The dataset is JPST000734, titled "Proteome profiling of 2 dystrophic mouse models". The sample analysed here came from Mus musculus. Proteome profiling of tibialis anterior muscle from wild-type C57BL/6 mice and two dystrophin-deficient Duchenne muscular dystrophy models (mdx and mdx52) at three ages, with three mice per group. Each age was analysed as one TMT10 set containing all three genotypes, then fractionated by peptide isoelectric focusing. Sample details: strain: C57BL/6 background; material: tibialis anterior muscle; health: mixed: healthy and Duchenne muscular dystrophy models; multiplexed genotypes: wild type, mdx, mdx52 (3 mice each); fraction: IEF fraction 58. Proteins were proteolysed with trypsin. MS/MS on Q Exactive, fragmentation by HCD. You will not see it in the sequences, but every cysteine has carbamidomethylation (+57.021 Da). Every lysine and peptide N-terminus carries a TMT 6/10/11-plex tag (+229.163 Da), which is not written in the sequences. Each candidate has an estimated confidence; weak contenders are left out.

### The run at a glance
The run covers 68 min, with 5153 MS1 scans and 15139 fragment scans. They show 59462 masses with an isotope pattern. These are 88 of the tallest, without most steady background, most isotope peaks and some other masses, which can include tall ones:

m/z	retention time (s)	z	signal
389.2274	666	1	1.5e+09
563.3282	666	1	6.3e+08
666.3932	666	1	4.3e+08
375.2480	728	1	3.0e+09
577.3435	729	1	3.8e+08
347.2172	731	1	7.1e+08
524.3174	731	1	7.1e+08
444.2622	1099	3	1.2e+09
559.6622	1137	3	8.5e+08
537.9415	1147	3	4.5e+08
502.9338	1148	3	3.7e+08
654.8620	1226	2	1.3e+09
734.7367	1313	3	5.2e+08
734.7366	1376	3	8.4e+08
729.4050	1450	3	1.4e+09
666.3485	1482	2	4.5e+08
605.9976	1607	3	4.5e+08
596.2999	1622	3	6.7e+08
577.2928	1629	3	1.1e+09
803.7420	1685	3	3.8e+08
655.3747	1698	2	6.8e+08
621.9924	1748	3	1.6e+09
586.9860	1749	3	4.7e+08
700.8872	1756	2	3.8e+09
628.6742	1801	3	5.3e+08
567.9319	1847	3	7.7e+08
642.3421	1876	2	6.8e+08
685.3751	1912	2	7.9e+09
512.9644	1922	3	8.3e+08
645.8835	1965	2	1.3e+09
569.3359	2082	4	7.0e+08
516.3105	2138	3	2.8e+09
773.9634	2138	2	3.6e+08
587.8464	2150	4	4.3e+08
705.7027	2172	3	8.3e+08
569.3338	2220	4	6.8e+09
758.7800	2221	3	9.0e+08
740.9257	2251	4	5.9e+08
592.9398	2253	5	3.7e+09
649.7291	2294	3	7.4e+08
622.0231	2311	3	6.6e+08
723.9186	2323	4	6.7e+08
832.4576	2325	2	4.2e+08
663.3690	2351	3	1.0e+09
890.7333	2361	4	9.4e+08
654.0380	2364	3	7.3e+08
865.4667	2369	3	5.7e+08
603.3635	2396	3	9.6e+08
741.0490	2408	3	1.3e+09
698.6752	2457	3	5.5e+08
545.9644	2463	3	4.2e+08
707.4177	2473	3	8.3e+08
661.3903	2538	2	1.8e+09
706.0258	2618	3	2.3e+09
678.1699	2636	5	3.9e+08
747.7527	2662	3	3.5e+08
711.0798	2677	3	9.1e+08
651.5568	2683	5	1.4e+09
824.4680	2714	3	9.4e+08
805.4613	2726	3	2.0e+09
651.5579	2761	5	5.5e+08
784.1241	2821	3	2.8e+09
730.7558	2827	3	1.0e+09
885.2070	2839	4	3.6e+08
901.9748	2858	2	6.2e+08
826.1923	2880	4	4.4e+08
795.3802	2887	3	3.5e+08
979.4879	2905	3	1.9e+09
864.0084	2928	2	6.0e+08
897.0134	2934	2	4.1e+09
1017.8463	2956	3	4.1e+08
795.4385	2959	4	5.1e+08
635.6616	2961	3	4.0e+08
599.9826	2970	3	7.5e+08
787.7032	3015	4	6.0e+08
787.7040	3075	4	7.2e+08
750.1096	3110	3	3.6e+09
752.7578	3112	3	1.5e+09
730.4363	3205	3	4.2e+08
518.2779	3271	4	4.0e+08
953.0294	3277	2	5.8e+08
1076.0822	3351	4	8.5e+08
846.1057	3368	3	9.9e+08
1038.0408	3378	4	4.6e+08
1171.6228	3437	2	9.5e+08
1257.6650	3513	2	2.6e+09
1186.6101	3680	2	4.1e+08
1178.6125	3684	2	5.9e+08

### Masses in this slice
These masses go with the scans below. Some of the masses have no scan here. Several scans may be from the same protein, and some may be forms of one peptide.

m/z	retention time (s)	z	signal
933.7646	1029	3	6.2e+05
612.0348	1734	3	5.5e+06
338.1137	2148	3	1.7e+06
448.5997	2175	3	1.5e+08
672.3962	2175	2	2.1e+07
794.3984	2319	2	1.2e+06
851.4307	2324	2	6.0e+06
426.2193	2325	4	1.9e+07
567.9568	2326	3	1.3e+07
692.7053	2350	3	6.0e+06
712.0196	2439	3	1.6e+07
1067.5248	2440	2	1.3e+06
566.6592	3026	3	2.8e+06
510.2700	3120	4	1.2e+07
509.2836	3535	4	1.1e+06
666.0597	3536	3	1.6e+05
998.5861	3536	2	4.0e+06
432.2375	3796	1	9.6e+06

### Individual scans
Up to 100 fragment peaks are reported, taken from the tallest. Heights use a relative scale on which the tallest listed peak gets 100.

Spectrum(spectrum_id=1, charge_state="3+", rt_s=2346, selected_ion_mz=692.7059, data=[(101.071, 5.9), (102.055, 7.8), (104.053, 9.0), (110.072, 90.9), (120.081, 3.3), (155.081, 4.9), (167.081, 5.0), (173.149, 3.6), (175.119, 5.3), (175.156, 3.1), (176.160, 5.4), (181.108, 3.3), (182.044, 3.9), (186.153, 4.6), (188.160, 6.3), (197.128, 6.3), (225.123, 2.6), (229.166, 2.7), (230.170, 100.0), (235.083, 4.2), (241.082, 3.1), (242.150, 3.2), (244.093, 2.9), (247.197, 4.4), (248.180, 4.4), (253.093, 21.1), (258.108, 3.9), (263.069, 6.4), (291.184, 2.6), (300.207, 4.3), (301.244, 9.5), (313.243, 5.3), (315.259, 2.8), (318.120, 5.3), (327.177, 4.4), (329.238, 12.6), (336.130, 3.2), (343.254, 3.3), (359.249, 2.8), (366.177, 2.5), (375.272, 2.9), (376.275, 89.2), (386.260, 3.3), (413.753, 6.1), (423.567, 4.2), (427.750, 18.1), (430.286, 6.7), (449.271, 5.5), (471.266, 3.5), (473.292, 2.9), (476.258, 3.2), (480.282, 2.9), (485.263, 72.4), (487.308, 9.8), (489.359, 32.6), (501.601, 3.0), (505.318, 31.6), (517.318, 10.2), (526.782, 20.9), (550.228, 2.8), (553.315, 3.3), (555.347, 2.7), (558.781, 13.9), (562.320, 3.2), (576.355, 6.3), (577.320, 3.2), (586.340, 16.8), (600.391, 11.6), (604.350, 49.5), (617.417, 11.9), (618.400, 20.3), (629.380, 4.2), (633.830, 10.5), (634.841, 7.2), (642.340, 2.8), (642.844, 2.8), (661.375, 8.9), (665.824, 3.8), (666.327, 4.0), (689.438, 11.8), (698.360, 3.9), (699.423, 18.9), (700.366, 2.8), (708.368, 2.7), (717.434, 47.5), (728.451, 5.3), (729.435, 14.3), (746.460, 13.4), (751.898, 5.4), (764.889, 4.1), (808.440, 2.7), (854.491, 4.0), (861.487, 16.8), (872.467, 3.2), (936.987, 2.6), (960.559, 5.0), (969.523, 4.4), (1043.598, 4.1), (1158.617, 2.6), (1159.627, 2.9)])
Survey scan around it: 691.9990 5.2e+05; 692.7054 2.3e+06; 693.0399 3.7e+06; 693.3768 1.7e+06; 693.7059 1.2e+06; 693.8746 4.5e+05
Labelled peaks:
  376.275 y1 +K
  505.318 y2 +E
  618.400 y3 +L
  746.460 y4 +Q
  861.487 y5 +D
  960.559 y6 +V
  329.238 b1 +V
  430.286 b2 +T
  517.318 b3 +S
  604.350 b4 +S
  717.434 b5 +L
  854.491 b6 +H
  427.750 b6^2+
  969.523 b7 +D
  485.263 b7^2+
  558.781 b8^2+ +M[+15.9949]
  665.824 b10^2+ +VD
  359.249 y1-NH3
  487.308 y2-H2O
  600.391 y3-H2O
  728.451 y4-H2O
  729.435 y4-NH3
  1043.598 y7-CH4SO
  1158.617 y8-CH4SO
  586.340 b4-H2O
  699.423 b5-H2O
  476.258 b7-H2O^2+
  301.244 a1
  576.355 a4
  689.438 a5
  242.150 QL internal
  244.093 DQ internal
  253.093 HD internal
  263.069 DM[+15.9949] internal
  366.177 LHD internal
  101.071 immonium Q
  102.055 immonium E
  104.053 immonium M
  110.072 immonium H
  230.170 tag ion
  666.327 b10^2+ isotope
  1159.627 y8-CH4SO isotope
Proposed peptide: VTSSLHDM[+15.9949]VDQLEK
Assignment confidence: almost certain

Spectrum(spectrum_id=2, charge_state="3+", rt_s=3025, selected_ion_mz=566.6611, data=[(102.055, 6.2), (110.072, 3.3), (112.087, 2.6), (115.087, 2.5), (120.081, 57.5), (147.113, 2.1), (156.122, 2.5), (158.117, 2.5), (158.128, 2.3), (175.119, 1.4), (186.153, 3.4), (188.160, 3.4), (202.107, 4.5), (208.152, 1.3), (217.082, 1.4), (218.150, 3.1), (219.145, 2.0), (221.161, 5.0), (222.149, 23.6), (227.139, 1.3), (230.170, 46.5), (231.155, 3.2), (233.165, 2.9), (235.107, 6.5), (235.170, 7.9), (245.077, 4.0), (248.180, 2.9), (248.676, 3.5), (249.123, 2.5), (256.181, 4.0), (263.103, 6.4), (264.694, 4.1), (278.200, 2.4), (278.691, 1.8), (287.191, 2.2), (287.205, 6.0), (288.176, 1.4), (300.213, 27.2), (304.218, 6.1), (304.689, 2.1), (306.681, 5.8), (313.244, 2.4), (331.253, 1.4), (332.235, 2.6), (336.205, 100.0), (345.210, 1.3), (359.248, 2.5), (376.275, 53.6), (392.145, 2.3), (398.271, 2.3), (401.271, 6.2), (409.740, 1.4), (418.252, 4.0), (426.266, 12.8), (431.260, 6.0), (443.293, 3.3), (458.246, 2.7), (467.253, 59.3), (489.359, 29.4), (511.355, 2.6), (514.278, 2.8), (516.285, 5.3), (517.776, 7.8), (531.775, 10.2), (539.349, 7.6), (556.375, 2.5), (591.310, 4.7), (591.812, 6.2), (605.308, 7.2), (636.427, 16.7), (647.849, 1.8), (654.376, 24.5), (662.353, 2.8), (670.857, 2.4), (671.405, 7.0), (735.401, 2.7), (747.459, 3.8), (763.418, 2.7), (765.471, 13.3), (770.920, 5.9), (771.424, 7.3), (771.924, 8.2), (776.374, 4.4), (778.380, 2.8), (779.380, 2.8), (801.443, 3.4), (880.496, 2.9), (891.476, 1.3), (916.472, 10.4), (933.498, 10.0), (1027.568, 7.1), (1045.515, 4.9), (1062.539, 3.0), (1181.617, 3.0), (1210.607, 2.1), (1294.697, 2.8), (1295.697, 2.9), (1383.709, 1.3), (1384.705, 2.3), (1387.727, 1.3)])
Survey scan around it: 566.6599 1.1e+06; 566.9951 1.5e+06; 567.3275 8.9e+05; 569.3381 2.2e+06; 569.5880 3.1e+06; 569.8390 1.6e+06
Labelled peaks:
  376.275 y1 +K
  489.359 y2 +L
  636.427 y3 +F
  765.471 y4 +E
  880.496 y5 +D
  1027.568 y6 +F
  287.191 b1 +G
  443.293 b2 +R
  222.149 b2^2+
  556.375 b3 +I
  278.691 b3^2+
  671.405 b4 +D
  336.205 b4^2+
  409.740 b5^2+ +F
  933.498 b6 +D
  467.253 b6^2+
  1062.539 b7 +E
  531.775 b7^2+
  605.308 b8^2+ +F
  359.248 y1-NH3
  747.459 y4-H2O
  426.266 b2-NH3
  539.349 b3-NH3
  654.376 b4-NH3
  801.443 b5-NH3
  916.472 b6-NH3
  458.246 b6-H2O^2+
  1045.515 b7-NH3
  217.082 DE-CO internal
  235.107 DF-CO internal
  245.077 DE internal
  263.103 DF internal
  392.145 FDE internal
  102.055 immonium E
  112.087 immonium R-NH3
  120.081 immonium F
  230.170 tag ion
Proposed peptide: GRIDFDEFLK
Assignment confidence: almost certain

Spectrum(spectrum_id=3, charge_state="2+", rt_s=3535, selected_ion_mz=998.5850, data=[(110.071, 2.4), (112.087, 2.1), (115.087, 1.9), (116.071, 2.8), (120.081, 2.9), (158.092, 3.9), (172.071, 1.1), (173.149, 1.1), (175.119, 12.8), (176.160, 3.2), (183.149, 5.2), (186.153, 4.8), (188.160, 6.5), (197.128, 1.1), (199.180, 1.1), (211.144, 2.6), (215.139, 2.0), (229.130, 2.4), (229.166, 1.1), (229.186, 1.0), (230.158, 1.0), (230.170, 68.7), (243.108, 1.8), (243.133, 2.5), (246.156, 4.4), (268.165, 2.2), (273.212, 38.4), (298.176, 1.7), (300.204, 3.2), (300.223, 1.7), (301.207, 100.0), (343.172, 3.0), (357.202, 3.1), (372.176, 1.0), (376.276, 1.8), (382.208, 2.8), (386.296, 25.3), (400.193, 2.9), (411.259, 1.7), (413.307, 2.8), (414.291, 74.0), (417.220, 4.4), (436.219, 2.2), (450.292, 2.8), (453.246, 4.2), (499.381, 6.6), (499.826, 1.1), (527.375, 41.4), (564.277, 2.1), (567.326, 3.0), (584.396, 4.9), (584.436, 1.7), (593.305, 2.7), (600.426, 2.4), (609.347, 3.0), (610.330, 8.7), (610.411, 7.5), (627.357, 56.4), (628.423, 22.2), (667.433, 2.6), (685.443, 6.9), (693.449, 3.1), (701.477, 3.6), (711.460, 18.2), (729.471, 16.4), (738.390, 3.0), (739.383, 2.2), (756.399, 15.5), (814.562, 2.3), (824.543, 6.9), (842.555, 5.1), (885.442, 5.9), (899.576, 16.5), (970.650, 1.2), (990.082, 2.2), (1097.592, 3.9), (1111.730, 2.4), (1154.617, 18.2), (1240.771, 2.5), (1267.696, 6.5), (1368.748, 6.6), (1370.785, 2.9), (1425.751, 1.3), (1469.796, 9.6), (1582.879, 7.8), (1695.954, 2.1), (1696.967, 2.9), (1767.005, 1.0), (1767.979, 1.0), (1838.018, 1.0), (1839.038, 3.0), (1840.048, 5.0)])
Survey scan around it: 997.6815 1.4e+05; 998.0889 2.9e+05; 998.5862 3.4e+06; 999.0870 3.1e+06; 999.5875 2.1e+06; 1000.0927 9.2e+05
Labelled peaks:
  175.119 y1 +R
  246.156 y2 +A
  417.220 y4 +GN
  627.357 y6 +PL
  756.399 y7 +E
  885.442 y8 +E
  1097.592 y10 +VL
  1154.617 y11 +G
  1267.696 y12 +I
  1368.748 y13 +T
  1469.796 y14 +T
  1582.879 y15 +L
  1695.954 y16 +I
  301.207 b1 +A
  414.291 b2 +I
  527.375 b3 +L
  628.423 b4 +T
  729.471 b5 +T
  842.555 b6 +I
  899.576 b7 +G
  1111.730 b9 +VL
  1240.771 b10 +E
  158.092 y1-NH3
  229.130 y2-NH3
  343.172 y3-NH3
  400.193 y4-NH3
  610.330 y6-NH3
  738.390 y7-H2O
  610.411 b4-H2O
  711.460 b5-H2O
  824.543 b6-H2O
  273.212 a1
  386.296 a2
  499.381 a3
  600.426 a4
  701.477 a5
  814.562 a6
  172.071 GN internal
  183.149 PL-CO internal
  197.128 LT-H2O internal
  211.144 PL internal
  215.139 LT internal
  243.108 GNA internal
  243.133 LE internal
  268.165 PLG internal
  372.176 LEE internal
  382.208 PLGN internal
  453.246 PLGNA internal
  112.087 immonium R-NH3
  230.170 tag ion
  1696.967 y16 isotope
Proposed peptide: AILTTIGVLEEPLGNAR
Assignment confidence: almost certain

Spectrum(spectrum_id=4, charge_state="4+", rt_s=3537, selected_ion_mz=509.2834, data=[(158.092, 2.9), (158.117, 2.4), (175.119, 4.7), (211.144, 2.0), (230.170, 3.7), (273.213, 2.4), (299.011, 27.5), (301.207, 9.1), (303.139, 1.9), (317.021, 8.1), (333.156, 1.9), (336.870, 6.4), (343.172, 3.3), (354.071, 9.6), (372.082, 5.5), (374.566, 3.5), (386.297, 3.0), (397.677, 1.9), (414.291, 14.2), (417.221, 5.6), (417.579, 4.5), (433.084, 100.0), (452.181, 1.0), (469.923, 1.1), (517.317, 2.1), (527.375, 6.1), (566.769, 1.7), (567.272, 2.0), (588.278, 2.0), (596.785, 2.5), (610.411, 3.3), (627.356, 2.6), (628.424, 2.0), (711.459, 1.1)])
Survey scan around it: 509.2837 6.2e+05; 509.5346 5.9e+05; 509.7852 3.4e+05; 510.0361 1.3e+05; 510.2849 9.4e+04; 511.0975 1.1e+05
Compared with scan 3, this peptide measures about 37.95 Da heavier. The peaks in common include scan 3's b1, b2, b3, b4, y1, y4 and y6.
Labelled peaks:
  175.119 y1 +R
  417.221 y4 +GNA
  627.356 y6 +PL
  397.677 y7^2+ +E[+37.9469]
  596.785 y11^2+
  301.207 b1 +A
  414.291 b2 +I
  527.375 b3 +L
  628.424 b4 +T
  158.092 y1-NH3
  343.172 y3-NH3
  610.411 b4-H2O
  711.459 b5-H2O
  273.213 a1
  386.297 a2
  230.170 tag ion
Proposed peptide: AILTTIGVLEEPLGNAR, carrying a calcium ion in place of two protons (+37.947 Da) at an undetermined site
Assignment confidence: highly likely

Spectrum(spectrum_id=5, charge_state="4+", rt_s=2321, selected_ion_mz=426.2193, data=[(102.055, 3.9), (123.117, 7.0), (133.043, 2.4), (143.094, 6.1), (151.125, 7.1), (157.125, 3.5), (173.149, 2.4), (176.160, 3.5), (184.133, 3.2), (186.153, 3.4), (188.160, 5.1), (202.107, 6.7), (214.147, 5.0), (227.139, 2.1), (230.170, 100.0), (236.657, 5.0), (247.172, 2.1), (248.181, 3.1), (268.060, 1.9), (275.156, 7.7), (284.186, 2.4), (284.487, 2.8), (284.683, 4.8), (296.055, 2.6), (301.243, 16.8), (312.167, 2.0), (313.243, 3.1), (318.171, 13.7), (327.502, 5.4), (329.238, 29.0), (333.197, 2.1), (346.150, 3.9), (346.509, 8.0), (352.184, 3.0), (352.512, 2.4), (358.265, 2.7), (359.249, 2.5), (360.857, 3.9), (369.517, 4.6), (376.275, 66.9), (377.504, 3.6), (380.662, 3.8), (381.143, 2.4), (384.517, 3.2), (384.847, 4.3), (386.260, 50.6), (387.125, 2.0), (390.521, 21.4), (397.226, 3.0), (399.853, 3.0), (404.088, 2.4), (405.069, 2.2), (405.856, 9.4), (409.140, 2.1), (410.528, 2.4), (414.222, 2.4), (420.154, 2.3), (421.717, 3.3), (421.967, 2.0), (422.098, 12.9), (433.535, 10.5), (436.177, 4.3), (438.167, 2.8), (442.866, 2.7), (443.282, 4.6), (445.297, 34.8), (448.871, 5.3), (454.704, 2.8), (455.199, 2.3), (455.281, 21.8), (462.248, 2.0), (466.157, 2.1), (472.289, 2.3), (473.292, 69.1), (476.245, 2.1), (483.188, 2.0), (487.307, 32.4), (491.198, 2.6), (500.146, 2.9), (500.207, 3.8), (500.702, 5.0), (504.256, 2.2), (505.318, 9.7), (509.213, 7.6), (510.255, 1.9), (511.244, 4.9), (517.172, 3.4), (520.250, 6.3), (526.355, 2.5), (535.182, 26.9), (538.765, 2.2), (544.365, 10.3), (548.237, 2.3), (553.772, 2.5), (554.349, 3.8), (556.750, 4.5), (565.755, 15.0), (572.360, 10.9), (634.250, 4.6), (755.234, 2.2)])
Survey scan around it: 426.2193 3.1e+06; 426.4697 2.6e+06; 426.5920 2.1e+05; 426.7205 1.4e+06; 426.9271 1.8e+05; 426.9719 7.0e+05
Labelled peaks:
  376.275 y1 +K
  505.318 y2 +E
  509.213 y6^2+
  565.755 y7^2+ +L
  329.238 b1 +V
  386.260 b2 +G
  473.292 b3 +S
  572.360 b4 +V
  359.249 y1-NH3
  487.307 y2-H2O
  436.177 y5-H2O^2+
  500.207 y6-H2O^2+
  500.702 y6-NH3^2+
  556.750 y7-H2O^2+
  455.281 b3-H2O
  554.349 b4-H2O
  301.243 a1
  358.265 a2
  445.297 a3
  544.365 a4
  421.717 parent-H2O^4+
  421.967 parent-NH3^4+
  268.060 QE[+37.9469]-CO internal
  296.055 QE[+37.9469] internal
  409.140 LQE[+37.9469] internal
  102.055 immonium E
  133.043 immonium C(cam)
  230.170 tag ion
Proposed peptide: VGSVLQEGCEK with a calcium ion in place of two protons (+37.947 Da) (unlocalised)
Assignment confidence: highly likely

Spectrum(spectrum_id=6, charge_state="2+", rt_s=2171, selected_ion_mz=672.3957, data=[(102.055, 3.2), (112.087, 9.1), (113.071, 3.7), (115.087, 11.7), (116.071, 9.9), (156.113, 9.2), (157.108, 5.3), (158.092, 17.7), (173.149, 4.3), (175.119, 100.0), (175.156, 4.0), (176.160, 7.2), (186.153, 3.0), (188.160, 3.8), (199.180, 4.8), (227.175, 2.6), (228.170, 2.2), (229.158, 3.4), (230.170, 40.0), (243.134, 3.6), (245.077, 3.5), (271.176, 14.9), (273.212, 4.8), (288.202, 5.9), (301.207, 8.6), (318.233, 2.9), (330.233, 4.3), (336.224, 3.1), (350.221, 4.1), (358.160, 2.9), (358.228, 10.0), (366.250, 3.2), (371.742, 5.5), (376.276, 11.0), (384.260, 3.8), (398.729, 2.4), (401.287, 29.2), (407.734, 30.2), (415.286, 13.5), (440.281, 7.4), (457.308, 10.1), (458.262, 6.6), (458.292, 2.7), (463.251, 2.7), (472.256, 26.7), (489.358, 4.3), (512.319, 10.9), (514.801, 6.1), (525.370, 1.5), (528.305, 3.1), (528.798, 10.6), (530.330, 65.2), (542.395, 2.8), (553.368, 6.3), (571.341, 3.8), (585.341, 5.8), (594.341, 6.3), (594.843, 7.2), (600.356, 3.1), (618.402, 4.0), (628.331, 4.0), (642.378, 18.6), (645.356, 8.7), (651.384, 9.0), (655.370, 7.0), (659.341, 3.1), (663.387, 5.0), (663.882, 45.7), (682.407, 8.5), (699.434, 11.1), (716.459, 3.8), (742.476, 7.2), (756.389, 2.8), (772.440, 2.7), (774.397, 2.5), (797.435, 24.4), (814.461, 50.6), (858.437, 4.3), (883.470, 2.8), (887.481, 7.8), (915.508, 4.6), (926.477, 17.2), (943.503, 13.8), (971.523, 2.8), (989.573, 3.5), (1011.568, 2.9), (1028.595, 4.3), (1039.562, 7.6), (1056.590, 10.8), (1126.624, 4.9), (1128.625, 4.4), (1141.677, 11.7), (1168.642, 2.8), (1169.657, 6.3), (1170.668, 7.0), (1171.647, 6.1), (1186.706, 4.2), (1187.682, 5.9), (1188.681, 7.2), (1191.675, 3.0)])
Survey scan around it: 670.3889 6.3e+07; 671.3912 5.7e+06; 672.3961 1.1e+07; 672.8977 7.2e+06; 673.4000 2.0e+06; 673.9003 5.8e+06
Labelled peaks:
  175.119 y1 +R
  288.202 y2 +L
  401.287 y3 +L
  530.330 y4 +E
  645.356 y5 +D
  774.397 y6 +E
  887.481 y7 +L
  301.207 b1 +A
  457.308 b2 +R
  699.434 b4 +LE
  350.221 b4^2+
  814.461 b5 +D
  407.734 b5^2+
  943.503 b6 +E
  472.256 b6^2+
  1056.590 b7 +L
  528.798 b7^2+
  585.341 b8^2+ +L
  157.108 y1-H2O
  158.092 y1-NH3
  271.176 y2-NH3
  384.260 y3-NH3
  512.319 y4-H2O
  628.331 y5-NH3
  756.389 y6-H2O
  440.281 b2-NH3
  553.368 b3-NH3
  682.407 b4-NH3
  797.435 b5-NH3
  398.729 b5-H2O^2+
  926.477 b6-NH3
  463.251 b6-H2O^2+
  1039.562 b7-NH3
  273.212 a1
  542.395 a3
  915.508 a6
  1028.595 a7
  663.387 parent-H2O^2+
  663.882 parent-NH3^2+
  199.180 LL-CO internal
  227.175 LL internal
  243.134 LE internal
  245.077 ED internal
  358.160 LED internal
  102.055 immonium E
  112.087 immonium R-NH3
  230.170 tag ion
Proposed peptide: ARLEDELLR
Assignment confidence: almost certain

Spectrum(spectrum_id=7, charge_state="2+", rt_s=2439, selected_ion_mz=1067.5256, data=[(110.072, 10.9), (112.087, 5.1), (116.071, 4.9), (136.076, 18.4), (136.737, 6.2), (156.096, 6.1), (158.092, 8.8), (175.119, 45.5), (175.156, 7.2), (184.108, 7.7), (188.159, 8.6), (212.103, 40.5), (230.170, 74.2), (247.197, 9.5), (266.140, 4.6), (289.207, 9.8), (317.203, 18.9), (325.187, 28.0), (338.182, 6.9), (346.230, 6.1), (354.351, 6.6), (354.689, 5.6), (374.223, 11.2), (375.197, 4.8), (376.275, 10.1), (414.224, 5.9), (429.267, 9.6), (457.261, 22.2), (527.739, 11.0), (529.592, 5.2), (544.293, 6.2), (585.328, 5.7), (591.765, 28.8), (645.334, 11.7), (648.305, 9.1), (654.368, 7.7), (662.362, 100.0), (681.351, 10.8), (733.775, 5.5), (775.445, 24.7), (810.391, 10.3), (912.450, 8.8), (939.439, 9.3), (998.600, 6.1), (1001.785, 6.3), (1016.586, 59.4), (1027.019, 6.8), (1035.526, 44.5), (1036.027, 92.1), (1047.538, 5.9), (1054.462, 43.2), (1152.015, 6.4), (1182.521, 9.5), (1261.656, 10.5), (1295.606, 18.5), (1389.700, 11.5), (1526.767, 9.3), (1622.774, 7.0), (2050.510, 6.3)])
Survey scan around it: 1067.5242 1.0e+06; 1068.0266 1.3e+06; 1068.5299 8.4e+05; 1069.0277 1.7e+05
Labelled peaks:
  175.119 y1 +R
  338.182 y2 +Y
  662.362 y5 +PNL
  775.445 y6 +I
  1016.586 y8 +QL
  1389.700 y11 +EED
  1526.767 y12 +H
  317.203 b1 +S
  374.223 b2 +G
  158.092 y1-NH3
  645.334 y5-NH3
  457.261 b3-CH4SO
  544.293 b4-CH4SO
  681.351 b5-CH4SO
  810.391 b6-CH4SO
  939.439 b7-CH4SO
  1054.462 b8-CH4SO
  1182.521 b9-CH4SO
  1295.606 b10-CH4SO
  289.207 a1
  346.230 a2
  1035.526 parent-CH4SO^2+
  325.187 IPN internal
  110.072 immonium H
  112.087 immonium R-NH3
  136.076 immonium Y
  230.170 tag ion
  1036.027 parent-CH4SO^2+ isotope
Proposed peptide: SGM[+15.9949]SHEEDQLIPNLYR
Assignment confidence: almost certain

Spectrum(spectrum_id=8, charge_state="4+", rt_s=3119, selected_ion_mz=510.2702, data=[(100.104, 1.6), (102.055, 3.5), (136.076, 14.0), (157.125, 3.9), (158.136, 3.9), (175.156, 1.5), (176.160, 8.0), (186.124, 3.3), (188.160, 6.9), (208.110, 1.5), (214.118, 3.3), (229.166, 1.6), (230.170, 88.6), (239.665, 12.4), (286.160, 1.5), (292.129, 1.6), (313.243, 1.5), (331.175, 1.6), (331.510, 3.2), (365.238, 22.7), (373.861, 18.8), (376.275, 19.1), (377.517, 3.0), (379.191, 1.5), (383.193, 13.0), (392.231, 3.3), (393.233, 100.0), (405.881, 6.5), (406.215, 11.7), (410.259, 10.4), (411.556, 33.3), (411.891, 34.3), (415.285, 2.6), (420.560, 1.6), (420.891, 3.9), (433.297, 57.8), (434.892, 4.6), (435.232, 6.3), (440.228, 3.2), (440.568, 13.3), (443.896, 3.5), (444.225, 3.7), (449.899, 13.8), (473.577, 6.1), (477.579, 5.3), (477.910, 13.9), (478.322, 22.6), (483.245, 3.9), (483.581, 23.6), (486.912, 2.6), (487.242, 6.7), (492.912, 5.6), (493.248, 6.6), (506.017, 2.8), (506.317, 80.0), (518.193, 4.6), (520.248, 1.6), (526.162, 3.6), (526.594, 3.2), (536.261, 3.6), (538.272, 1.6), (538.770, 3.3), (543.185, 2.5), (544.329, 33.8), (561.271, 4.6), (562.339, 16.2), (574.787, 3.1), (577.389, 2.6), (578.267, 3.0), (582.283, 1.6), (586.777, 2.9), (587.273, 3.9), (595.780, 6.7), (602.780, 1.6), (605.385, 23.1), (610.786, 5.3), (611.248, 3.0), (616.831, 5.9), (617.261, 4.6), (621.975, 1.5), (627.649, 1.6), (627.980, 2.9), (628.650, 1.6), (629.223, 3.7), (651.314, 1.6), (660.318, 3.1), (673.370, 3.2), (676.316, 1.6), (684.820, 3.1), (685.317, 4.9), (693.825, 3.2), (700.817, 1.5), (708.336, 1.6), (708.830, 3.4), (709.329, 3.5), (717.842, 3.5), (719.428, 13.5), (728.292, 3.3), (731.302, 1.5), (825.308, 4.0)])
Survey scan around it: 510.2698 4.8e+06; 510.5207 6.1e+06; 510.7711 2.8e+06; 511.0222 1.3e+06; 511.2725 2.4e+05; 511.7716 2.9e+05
Labelled peaks:
  376.275 y1 +K
  433.297 y2 +G
  562.339 y3 +E
  610.786 y8^2+
  660.318 y9^2+ +V
  393.233 b1 +Y
  506.317 b2 +I
  605.385 b3 +V
  719.428 b4 +N
  415.285 y2-H2O
  544.329 y3-H2O
  520.248 y7-H2O^2+
  651.314 y9-H2O^2+
  708.336 y10-H2O^2+
  708.830 y10-NH3^2+
  365.238 a1
  478.322 a2
  577.389 a3
  506.017 parent-NH3^4+
  186.124 VN-CO internal
  214.118 VN internal
  292.129 YQ internal
  102.055 immonium E
  136.076 immonium Y
  230.170 tag ion
  709.329 y10-NH3^2+ isotope
Proposed peptide: YIVNVYQISEEGK with a calcium ion in place of two protons (+37.947 Da); the site is not settled
Assignment confidence: highly likely

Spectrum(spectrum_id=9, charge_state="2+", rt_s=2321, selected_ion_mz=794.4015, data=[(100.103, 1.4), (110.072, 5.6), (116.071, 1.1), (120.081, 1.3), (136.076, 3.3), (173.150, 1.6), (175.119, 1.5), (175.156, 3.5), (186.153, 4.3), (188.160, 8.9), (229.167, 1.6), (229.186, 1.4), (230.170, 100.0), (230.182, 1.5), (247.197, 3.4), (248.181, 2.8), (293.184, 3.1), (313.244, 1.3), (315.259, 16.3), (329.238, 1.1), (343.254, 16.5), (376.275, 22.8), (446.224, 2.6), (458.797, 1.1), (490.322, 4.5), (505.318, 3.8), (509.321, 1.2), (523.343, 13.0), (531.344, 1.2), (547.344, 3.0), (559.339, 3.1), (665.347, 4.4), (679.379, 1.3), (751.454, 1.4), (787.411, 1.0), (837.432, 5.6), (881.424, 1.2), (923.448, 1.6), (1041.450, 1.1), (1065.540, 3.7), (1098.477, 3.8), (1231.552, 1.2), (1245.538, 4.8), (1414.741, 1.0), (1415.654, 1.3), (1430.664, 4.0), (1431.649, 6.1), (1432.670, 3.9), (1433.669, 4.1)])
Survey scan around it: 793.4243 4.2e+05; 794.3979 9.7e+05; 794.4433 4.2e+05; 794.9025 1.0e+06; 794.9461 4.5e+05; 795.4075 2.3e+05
Labelled peaks:
  376.275 y1 +K
  505.318 y2 +E
  665.347 y3 +C
  881.424 y5 +SE
  1041.450 y6 +C
  1098.477 y7 +G
  1245.538 y8 +F
  343.254 b1 +I
  490.322 b2 +F
  547.344 b3 +G
  923.448 b6 +CSE
  315.259 a1
  120.081 immonium F
  230.170 tag ion
Proposed peptide: IFGCSECEK
Assignment confidence: almost certain

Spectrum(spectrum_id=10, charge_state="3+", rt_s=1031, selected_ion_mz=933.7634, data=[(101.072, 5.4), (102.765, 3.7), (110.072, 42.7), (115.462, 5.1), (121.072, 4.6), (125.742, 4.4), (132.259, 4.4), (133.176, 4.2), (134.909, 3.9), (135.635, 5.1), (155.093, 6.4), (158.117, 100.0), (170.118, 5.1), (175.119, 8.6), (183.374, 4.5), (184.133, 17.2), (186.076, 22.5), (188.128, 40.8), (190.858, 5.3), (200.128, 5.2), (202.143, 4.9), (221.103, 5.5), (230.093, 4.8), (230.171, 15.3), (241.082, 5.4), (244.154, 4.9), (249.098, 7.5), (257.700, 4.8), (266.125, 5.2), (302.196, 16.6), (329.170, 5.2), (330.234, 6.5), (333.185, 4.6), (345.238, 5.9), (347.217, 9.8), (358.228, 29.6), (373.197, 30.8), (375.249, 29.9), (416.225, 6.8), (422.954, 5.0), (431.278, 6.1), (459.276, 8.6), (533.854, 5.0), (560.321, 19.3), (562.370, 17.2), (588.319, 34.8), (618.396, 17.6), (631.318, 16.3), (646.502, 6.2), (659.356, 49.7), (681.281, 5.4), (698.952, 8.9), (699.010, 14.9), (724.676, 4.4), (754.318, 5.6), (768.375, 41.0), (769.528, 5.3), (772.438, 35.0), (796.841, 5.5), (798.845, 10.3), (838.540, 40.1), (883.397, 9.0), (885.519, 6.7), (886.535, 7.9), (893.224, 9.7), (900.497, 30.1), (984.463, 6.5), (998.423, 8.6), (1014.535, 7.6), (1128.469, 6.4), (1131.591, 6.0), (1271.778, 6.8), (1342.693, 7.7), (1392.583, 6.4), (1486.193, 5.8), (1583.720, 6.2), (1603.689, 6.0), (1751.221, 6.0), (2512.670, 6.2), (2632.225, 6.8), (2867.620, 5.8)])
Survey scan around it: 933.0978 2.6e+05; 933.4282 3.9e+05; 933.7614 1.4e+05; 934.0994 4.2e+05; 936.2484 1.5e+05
Labelled peaks:
  175.119 y1 +R
  333.185 y3 +GT
  358.228 b1 +Q
  459.276 b2 +T
  588.319 b3 +E
  659.356 b4 +A
  772.438 b5 +L
  900.497 b6 +Q
  1014.535 b7 +N
  416.225 y4-CH4SO
  631.318 y6-CH4SO
  768.375 y7-CH4SO
  883.397 y8-CH4SO
  998.423 y9-CH4SO
  1392.583 y12-CH4SO
  330.234 a1
  431.278 a2
  560.321 a3
  101.072 immonium Q
  110.072 immonium H
  230.171 tag ion
Proposed peptide: QTEALQNQAQHQEDDHSQM[+15.9949]GTR picked at isotope +2
Assignment confidence: more likely than not
Not ruled out: QTEALQNQAQ[+0.9840]HQEDDHSQM[+15.9949]GTR picked at isotope +1, less likely

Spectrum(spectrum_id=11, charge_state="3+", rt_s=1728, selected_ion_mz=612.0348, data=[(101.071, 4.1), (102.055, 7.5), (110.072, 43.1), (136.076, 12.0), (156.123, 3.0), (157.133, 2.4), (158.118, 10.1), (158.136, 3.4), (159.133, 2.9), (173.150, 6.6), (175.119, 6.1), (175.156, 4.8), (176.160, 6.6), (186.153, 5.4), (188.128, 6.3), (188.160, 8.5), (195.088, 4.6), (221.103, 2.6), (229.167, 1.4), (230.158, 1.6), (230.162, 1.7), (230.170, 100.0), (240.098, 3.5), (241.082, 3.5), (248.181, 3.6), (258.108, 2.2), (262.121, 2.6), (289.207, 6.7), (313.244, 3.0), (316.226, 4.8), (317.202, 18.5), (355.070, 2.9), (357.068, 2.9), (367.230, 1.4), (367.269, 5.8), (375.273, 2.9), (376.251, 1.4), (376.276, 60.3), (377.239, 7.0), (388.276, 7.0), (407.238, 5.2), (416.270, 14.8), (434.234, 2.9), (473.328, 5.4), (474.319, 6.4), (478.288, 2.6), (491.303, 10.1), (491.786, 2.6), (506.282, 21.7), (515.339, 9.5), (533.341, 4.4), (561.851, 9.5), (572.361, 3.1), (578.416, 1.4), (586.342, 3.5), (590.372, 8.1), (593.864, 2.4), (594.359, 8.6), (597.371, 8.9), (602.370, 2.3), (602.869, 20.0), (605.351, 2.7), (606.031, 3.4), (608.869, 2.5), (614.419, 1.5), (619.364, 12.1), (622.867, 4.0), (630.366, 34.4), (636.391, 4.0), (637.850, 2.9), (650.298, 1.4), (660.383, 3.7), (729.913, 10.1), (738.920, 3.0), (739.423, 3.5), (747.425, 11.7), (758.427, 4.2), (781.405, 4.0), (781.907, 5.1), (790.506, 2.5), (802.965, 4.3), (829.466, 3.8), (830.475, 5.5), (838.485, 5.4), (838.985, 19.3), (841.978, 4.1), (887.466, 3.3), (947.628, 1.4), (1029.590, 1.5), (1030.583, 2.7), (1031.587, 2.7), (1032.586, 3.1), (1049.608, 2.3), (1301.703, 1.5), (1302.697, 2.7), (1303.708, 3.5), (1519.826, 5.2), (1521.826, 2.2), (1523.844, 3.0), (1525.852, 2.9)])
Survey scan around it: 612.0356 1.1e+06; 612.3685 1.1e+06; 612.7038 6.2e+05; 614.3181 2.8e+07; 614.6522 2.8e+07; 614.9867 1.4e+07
Labelled peaks:
  376.276 y1 +K
  491.303 y2 +D
  590.372 y3 +V
  947.628 y4 +K
  474.319 y4^2+
  602.869 y6^2+ +QE
  660.383 y7^2+ +D
  317.202 b1 +S
  416.270 b2 +V
  515.339 b3 +V
  630.366 b4 +D
  758.427 b5 +Q
  887.466 b6 +E
  622.867 b7^2+ +K
  729.913 b9^2+ +VD
  572.361 y3-H2O
  593.864 y6-H2O^2+
  594.359 y6-NH3^2+
  289.207 a1
  388.276 a2
  602.370 a4
  606.031 parent-H2O^3+
  101.071 immonium Q
  102.055 immonium E
  230.170 tag ion
Proposed peptide: SVVDQEKVDK
Assignment confidence: almost certain

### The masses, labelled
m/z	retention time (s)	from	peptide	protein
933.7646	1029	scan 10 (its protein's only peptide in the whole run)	QTEALQNQAQHQEDDHSQM[+15.9949]GTR picked at isotope +2 (uncertain)	Pdxdc1, if the peptide is right (rests on one peptide)
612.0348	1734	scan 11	SVVDQEKVDK	Eno3
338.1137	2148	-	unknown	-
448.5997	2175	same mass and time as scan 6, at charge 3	ARLEDELLR	Synm
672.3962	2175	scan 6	ARLEDELLR	Synm
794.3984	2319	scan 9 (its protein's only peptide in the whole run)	IFGCSECEK	Fiz1 (rests on one peptide)
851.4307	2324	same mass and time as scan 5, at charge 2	VGSVLQEGCEK with a calcium ion in place of two protons (+37.947 Da); the site is not settled	Sdha
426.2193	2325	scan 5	VGSVLQEGCEK and a calcium ion in place of two protons (+37.947 Da), position not fixed by the fragments	Sdha
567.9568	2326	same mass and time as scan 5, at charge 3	VGSVLQEGCEK with a calcium ion in place of two protons (+37.947 Da); the site is not settled	Sdha
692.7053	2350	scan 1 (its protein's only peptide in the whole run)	VTSSLHDM[+15.9949]VDQLEK	Nbas (rests on one peptide)
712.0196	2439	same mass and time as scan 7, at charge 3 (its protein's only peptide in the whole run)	SGM[+15.9949]SHEEDQLIPNLYR	Prpf8 (rests on one peptide)
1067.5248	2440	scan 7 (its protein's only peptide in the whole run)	SGM[+15.9949]SHEEDQLIPNLYR	Prpf8 (rests on one peptide)
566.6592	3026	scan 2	GRIDFDEFLK	Tnnc2
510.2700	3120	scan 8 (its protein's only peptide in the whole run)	YIVNVYQISEEGK, carrying a calcium ion in place of two protons (+37.947 Da) at an undetermined site	Fn1 (rests on one peptide)
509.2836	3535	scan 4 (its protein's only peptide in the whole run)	AILTTIGVLEEPLGNAR with a calcium ion in place of two protons (+37.947 Da) (unlocalised)	Ppp6r2 (rests on one peptide)
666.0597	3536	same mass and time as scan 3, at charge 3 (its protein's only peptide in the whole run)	AILTTIGVLEEPLGNAR	Ppp6r2 (rests on one peptide)
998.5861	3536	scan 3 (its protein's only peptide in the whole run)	AILTTIGVLEEPLGNAR	Ppp6r2 (rests on one peptide)
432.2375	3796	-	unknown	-